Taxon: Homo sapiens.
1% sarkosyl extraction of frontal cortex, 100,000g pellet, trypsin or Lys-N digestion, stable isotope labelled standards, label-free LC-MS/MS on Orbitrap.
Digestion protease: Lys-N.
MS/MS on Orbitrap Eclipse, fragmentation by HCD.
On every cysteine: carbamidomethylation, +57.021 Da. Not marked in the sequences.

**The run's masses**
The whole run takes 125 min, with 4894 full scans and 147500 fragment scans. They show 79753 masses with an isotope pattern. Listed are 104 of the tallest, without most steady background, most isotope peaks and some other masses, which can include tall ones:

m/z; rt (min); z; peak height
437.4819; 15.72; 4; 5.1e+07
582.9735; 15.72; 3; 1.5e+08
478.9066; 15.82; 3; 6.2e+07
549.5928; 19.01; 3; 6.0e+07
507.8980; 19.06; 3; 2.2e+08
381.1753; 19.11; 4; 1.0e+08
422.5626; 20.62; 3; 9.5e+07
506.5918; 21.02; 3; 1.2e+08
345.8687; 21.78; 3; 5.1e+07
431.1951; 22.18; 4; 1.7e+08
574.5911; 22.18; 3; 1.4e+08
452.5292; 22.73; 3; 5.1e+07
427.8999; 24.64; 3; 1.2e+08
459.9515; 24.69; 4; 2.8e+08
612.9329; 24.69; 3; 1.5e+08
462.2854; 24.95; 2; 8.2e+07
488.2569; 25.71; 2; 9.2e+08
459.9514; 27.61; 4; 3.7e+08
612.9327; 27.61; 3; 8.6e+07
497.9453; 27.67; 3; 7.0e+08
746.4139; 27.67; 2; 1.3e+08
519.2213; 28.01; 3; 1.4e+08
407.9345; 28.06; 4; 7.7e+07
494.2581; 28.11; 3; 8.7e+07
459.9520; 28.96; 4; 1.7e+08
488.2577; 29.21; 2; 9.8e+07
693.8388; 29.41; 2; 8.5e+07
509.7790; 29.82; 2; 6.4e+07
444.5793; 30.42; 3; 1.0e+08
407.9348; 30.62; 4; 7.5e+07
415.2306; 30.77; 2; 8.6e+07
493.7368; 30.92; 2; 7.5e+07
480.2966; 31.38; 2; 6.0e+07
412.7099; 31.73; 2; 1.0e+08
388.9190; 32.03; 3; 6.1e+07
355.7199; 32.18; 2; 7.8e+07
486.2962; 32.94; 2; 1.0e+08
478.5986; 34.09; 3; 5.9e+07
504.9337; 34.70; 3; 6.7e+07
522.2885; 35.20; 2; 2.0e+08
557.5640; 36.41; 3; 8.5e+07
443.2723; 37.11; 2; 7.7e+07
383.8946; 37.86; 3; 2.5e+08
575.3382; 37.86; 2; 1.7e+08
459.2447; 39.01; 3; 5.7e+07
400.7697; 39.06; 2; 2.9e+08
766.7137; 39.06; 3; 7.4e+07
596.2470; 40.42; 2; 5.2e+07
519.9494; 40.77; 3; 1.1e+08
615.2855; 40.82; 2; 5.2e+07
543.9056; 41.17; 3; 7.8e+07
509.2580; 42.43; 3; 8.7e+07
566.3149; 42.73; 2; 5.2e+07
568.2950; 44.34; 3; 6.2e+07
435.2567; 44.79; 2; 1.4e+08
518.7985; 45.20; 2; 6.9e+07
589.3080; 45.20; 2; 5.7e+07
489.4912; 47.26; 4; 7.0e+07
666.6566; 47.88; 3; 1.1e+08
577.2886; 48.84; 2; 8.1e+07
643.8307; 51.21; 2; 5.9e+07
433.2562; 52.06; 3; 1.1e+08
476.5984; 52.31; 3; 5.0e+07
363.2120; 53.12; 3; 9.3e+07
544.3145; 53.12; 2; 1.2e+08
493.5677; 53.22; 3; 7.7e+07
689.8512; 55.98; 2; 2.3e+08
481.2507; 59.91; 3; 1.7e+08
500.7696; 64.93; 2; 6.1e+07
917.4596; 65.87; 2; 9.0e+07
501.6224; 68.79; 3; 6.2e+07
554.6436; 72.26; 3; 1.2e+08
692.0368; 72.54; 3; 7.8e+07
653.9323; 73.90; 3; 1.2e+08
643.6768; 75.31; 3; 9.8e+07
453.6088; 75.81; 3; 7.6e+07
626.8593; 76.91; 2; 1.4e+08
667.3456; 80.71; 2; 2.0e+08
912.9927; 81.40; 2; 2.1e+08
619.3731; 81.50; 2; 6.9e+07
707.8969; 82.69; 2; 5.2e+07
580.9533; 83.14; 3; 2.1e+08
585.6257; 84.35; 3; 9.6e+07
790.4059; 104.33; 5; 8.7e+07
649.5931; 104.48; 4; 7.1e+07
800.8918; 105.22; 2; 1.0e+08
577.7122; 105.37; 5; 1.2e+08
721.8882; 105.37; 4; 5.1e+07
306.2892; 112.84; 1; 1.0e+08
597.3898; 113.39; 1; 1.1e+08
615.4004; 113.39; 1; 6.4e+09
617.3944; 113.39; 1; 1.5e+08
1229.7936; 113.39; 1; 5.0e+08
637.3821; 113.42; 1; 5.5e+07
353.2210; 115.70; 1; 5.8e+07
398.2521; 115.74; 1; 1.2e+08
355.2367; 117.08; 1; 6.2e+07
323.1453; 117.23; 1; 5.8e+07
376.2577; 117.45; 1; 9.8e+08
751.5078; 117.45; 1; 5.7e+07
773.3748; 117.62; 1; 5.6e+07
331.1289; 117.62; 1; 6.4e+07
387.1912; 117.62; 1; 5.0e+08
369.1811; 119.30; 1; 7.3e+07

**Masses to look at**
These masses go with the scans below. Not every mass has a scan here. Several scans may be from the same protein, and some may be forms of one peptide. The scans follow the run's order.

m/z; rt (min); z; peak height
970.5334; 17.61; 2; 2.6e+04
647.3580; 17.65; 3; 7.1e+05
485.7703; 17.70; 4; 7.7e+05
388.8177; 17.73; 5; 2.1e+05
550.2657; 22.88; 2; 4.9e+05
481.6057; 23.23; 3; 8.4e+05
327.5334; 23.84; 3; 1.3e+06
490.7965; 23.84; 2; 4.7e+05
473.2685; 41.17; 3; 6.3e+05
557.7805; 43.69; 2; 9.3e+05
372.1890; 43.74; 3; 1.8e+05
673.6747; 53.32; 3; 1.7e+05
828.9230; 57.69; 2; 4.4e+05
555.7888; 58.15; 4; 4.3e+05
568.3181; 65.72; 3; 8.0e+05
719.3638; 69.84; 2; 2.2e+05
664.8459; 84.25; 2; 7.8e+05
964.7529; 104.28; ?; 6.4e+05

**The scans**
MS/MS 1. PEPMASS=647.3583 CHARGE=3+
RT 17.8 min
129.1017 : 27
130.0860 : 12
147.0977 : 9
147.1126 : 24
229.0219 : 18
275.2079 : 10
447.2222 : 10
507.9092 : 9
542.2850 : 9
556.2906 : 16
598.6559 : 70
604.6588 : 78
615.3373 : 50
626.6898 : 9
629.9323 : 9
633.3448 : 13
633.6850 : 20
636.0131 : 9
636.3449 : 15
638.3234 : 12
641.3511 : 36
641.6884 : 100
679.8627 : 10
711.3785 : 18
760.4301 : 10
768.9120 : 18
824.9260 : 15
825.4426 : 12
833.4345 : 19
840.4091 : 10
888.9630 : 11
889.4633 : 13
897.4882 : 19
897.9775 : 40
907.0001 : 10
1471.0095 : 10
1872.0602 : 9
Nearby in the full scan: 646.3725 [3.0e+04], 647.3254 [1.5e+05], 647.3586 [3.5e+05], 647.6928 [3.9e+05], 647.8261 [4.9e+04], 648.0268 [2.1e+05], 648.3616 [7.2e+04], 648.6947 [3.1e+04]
What it could be:
#1 KPRAEEERRIAAEEKK (90%)
Peak assignments:
y1-18 129.10
y1-17 130.09
y1 147.11
y2 275.21
y15^3+ 604.66
b10^2+ 633.34
prec-18^3+ 641.35
prec-17^3+ 641.69
y11^2+ 679.86
b6 711.38
b13^2+ 768.91
b14-17^2+ 824.93
b14^2+ 833.43
b7 840.41
b15-17^2+ 888.96
b15-17^2+ isotope 889.46
b15^2+ 897.49
y15-17^2+ 897.98

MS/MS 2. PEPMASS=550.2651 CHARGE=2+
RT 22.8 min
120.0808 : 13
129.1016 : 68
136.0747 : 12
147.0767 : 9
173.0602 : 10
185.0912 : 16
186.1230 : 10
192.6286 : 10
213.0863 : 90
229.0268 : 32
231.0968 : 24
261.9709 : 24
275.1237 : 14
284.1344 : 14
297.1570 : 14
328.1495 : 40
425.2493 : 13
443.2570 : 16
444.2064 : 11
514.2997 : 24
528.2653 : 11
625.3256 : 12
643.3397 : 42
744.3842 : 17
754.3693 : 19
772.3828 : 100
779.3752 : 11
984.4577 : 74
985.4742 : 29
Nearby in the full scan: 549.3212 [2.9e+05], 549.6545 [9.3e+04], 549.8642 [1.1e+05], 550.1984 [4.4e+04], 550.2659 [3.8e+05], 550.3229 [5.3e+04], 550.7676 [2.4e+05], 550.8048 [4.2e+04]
What it could be:
#1 KAAATAEEPDP (99%)
Peak assignments:
y2-18 213.09
y2 231.10
y3 328.15
b5-18 425.25
b5 443.26
b6 514.30
b7-18 625.33
b7 643.34
a8 744.38
b8-18 754.37
b8 772.38
b10 984.46

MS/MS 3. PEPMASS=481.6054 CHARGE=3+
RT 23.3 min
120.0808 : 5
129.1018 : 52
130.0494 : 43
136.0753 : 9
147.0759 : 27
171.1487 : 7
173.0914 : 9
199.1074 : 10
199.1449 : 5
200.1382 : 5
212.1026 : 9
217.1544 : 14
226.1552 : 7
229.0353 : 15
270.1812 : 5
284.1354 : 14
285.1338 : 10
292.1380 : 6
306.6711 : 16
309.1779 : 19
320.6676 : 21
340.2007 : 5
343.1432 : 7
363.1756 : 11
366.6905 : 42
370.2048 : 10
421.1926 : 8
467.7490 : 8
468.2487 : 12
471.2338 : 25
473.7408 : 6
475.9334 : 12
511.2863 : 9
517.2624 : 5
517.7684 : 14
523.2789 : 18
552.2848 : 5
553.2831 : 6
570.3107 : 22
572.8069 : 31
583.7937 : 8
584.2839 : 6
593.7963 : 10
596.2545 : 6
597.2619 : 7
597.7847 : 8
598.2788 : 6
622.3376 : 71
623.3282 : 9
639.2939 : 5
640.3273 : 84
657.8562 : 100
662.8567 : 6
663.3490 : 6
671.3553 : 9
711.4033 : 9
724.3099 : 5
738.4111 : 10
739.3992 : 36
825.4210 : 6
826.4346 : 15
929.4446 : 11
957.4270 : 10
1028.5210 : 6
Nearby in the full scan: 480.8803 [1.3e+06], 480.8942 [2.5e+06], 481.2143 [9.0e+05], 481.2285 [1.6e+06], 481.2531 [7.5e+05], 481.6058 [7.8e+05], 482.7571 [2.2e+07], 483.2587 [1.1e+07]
What it could be:
#1 KAVVVVDDRGRATG (99%)
Peak assignments:
b2 200.14
internal-AVV 270.18
y6^2+ 309.18
y7^2+ 366.69
y9^2+ 473.74
prec-17^3+ 475.93
b10-18^2+ 511.29
y10^2+ 523.28
y11^2+ 572.81
y12^2+ 622.34
y13^2+ 657.86
y9-17 929.44
y10-17 1028.52

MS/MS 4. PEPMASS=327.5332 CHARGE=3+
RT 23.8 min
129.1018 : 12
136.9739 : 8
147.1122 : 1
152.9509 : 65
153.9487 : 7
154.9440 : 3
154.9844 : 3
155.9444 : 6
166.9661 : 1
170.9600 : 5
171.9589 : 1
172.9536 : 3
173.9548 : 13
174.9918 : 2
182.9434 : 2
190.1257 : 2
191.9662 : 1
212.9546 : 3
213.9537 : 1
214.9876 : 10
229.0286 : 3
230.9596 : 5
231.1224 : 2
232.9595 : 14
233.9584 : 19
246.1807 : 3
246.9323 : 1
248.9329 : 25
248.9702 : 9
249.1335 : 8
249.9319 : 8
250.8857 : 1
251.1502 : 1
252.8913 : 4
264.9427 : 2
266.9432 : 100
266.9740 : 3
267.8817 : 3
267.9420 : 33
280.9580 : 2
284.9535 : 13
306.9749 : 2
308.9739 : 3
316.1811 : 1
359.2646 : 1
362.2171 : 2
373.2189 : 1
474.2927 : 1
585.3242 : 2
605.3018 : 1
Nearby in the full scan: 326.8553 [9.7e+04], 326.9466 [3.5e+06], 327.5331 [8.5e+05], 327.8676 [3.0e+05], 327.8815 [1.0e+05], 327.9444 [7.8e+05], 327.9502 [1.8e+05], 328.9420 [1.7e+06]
What it could be:
#1 KHLQDIKV (90%)
Peak assignments:
b3^2+ 190.13
y2 246.18
b2-17 249.13
y3 359.26
b3-17 362.22
y4 474.29
y5-17 585.32
b5-17 605.30

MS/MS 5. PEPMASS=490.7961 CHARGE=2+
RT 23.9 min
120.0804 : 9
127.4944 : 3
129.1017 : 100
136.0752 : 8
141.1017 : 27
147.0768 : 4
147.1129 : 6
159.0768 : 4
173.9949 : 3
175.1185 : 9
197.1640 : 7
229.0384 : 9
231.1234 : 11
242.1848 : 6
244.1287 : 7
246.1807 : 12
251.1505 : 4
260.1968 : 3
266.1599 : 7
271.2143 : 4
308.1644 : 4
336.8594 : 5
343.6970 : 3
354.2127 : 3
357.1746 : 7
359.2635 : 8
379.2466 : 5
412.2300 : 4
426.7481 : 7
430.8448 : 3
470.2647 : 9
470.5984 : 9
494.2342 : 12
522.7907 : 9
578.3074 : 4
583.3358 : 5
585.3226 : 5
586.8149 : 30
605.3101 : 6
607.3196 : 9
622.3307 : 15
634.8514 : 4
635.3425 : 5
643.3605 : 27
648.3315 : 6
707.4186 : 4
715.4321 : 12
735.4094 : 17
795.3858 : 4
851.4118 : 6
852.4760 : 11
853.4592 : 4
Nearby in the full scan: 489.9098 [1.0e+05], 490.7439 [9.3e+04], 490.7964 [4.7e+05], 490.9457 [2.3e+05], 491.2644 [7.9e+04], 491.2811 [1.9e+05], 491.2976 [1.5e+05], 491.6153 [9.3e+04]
What it could be:
#1 KHLQDIKV (99%)
Peak assignments:
y2 246.18
b2 266.16
y3 359.26
b3 379.25
y7^2+ 426.75
y5-17 585.32
b5 622.33
a6 707.42
y6 715.43
b6 735.41

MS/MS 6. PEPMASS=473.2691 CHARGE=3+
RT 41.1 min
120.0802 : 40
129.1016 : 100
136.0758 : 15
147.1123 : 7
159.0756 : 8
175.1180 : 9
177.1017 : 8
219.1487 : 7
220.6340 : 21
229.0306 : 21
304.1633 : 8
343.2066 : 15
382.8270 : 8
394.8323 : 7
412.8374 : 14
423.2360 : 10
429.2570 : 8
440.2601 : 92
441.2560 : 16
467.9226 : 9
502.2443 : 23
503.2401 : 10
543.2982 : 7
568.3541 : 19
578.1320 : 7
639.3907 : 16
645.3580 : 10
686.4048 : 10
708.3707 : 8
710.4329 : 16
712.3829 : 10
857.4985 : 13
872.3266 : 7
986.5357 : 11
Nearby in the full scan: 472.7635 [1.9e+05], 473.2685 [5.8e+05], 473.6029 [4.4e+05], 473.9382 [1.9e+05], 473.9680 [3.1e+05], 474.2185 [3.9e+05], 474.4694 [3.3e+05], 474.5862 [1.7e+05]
What it could be:
#1 KGFVEFAAKPPAR (99%)
Peak assignments:
immonium F 120.08
y1 175.12
y4^2+ 220.63
internal-GFV 304.16
y3 343.21
y4-17 423.24
y8^2+ 429.26
y4 440.26
y10^2+ 543.30
y5 568.35
y6 639.39
y12^2+ 645.36
b6 708.37
y7 710.43
y8 857.50
y9 986.54

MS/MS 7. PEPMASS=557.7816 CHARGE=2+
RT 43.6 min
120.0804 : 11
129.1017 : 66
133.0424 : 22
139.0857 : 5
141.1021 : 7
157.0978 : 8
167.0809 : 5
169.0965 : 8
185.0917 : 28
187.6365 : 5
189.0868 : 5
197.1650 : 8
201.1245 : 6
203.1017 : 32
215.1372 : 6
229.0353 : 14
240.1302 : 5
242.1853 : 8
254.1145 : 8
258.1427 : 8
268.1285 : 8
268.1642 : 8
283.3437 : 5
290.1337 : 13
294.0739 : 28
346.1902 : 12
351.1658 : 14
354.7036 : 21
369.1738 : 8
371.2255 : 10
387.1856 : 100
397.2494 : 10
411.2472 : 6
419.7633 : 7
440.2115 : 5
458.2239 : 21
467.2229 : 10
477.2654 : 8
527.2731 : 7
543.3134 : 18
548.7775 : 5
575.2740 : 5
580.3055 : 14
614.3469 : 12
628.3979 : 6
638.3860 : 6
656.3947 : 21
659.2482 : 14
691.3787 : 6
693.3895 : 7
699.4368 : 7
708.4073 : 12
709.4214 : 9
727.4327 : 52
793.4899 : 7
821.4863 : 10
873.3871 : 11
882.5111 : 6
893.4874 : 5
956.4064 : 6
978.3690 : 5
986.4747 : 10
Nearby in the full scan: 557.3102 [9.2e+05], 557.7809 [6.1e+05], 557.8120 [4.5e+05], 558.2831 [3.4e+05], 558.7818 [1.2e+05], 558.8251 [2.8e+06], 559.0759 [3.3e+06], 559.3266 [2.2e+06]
What it could be:
#1 KLTLHDLCD (99%)
Peak assignments:
immonium C(cam) 133.04
b2 242.19
y2 294.07
b6-17^2+ 346.19
b6^2+ 354.70
b7^2+ 411.25
prec-18^2+ 548.78
y5 659.25
b6-17 691.38
b6 708.41
a7 793.49
b7 821.49
y7 873.39
y8 986.47

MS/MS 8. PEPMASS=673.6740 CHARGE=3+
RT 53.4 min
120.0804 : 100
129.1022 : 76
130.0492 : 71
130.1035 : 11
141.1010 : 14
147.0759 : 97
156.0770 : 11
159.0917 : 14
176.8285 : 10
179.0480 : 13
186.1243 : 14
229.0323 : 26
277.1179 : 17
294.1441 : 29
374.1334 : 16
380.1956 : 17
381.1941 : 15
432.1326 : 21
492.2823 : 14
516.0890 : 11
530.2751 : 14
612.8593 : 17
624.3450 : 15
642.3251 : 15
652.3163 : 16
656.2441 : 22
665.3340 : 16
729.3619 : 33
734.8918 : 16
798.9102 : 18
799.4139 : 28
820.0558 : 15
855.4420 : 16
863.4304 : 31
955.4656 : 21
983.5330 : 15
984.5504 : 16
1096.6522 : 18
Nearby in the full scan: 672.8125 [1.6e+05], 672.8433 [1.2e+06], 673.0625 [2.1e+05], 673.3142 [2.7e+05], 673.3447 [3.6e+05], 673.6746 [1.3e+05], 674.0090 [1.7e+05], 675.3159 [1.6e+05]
What it could be:
#1 KLERLQSQLQENEEFQ (90%)
Peak assignments:
immonium F 120.08
y1-17 130.05
y1 147.08
y2-17 277.12
y2 294.14
b8^2+ 492.28
b10^2+ 612.86
b13^2+ 798.91
b13^2+ isotope 799.41
b14^2+ 863.43
b9 1096.65

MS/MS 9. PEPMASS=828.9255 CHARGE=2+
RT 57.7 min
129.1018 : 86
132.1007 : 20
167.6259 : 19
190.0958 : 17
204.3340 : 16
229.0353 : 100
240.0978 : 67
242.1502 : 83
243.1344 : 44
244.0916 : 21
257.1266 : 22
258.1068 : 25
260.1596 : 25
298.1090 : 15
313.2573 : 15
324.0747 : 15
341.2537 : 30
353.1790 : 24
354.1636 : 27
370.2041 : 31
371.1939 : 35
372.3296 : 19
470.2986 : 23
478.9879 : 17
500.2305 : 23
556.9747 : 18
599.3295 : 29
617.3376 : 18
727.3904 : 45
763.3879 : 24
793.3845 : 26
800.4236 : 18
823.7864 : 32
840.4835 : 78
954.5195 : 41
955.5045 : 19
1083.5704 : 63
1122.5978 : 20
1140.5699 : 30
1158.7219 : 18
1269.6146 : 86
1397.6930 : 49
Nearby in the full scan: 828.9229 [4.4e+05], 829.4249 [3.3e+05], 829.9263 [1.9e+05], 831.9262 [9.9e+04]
What it could be:
#1 KVLEEQINEGEQQL (99%)
Peak assignments:
y1 132.10
internal-EQ-18 240.10
y2-18 242.15
y2-17 243.13
internal-NE 244.09
internal-EQ 258.11
y2 260.16
a3 313.26
b3 341.25
y3-18 370.20
y3-17 371.19
b4 470.30
y4-17 500.23
b5 599.33
b6 727.39
b13^2+ 763.39
b7 840.48
b8 954.52
b9 1083.57
b10-18 1122.60
b10 1140.57
b11 1269.61
b12 1397.69

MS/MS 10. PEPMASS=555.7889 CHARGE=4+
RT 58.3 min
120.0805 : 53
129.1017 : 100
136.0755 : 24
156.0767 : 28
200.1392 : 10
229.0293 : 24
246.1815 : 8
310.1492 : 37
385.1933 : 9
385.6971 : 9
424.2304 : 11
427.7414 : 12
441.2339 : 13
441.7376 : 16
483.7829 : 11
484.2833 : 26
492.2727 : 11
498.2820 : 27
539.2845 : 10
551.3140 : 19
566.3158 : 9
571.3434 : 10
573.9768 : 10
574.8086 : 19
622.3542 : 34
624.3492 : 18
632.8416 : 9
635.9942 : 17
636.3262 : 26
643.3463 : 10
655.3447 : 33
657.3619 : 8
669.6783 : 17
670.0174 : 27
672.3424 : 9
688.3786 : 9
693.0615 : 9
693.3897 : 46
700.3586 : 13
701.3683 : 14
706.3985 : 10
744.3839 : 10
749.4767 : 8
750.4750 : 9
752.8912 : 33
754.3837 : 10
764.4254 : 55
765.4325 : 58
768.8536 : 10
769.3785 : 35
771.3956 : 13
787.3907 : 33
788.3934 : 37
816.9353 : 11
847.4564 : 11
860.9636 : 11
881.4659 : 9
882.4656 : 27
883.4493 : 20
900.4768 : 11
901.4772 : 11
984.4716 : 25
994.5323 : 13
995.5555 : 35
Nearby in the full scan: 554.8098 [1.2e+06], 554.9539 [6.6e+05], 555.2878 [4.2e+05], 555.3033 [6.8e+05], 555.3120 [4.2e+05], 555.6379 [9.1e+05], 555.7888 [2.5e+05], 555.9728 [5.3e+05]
What it could be:
#1 KLTDIINNDHENVKYLPGH (90%)
Peak assignments:
immonium Y 136.08
y1 156.08
y3 310.15
b4-17 441.23
b5 571.34
b17^3+ 670.02
y13^2+ 768.85

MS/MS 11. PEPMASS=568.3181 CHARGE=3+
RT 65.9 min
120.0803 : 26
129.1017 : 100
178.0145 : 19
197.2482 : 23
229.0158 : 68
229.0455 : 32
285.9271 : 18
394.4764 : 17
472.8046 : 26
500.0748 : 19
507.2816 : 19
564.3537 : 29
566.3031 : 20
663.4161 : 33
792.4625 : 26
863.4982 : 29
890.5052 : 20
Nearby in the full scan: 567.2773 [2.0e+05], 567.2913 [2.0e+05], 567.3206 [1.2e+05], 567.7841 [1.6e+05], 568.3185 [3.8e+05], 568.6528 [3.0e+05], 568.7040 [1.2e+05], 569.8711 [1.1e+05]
What it could be:
#1 KLQGPQTSAEVYRIL (90%)
Peak assignments:
y4 564.35
y5 663.42
y6 792.46
y7 863.50

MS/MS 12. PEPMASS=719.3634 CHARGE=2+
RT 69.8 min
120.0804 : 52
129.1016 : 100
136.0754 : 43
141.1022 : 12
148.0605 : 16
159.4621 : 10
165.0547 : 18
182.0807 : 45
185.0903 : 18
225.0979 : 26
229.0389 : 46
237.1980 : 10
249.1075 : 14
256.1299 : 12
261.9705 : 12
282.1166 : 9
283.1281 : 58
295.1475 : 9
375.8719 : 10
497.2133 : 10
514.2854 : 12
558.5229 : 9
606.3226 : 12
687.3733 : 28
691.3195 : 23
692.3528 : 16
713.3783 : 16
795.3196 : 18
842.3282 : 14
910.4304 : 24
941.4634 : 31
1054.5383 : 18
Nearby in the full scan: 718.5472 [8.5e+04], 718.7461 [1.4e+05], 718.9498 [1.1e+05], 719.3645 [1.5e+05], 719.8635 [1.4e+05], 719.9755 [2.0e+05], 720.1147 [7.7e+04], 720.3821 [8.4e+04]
What it could be:
#1 KQDLDINNITTY (90%)
Peak assignments:
immonium Y 136.08
y1 182.08
y2 283.13
b6 713.38
b8 941.46
b9 1054.54

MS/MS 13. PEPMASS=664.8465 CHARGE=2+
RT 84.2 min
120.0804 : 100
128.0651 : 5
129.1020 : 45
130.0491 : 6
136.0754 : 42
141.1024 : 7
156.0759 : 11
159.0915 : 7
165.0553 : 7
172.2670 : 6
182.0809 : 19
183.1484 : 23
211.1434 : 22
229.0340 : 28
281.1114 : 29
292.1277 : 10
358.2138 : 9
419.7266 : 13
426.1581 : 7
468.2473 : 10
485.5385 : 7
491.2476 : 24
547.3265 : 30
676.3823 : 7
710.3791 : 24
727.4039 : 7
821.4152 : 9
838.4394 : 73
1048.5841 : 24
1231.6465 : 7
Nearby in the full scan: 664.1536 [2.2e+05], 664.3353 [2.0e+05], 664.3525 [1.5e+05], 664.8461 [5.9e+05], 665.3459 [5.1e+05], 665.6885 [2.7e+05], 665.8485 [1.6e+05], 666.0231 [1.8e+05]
What it could be:
#1 KYAALYQPLFD (99%)
Peak assignments:
immonium F 120.08
immonium Y 136.08
internal-PL-28 183.15
internal-PL 211.14
y2 281.11
internal-YQ 292.13
b7^2+ 419.73
b8^2+ 468.25
y4 491.25
b5 547.33
b6 710.38
b7-17 821.42
b7 838.44
b9 1048.58

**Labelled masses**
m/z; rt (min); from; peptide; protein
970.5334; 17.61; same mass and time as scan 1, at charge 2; KPRAEEERRIAAEEKK; ATP5ME
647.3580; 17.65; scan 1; KPRAEEERRIAAEEKK; ATP5ME
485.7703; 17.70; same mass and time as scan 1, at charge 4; KPRAEEERRIAAEEKK; ATP5ME
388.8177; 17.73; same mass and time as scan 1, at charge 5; KPRAEEERRIAAEEKK; ATP5ME
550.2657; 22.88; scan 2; KAAATAEEPDP; NAP1L4
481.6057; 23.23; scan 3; KAVVVVDDRGRATG; PSPC1
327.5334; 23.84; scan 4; KHLQDIKV; NAP1L4
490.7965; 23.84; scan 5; KHLQDIKV; NAP1L4
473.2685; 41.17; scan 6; KGFVEFAAKPPAR; PSPC1
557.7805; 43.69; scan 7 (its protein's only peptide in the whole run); KLTLHDLCD; TPM3 (rests on one peptide)
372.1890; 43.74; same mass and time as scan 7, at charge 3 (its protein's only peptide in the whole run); KLTLHDLCD; TPM3 (rests on one peptide)
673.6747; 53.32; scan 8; KLERLQSQLQENEEFQ; MACF1
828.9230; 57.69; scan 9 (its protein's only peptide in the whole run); KVLEEQINEGEQQL; SNX4 (rests on one peptide)
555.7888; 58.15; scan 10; KLTDIINNDHENVKYLPGH; GPD1L
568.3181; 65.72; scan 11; KLQGPQTSAEVYRIL; GPD1L
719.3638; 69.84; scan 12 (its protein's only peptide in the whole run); KQDLDINNITTY; CALB1 (rests on one peptide)
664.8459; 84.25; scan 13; KYAALYQPLFD; NAP1L4
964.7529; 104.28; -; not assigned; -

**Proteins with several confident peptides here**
- Scans 2, 4, 5 and 13: 3 peptides of Nucleosome assembly protein 1-like 4 (NAP1L4, Q99733). These scans cover residues 94-104, 146-156 and 186-193 of its 375 residues.
- Scans 3 and 6: 2 peptides of Paraspeckle component 1 (PSPC1, Q8WXF1). These scans cover residues 184-210 of its 523 residues.
- Scans 10 and 11: 2 peptides of Glycerol-3-phosphate dehydrogenase 1-like protein (GPD1L, Q8N335). These scans cover residues 51-69 and 298-312 of its 351 residues.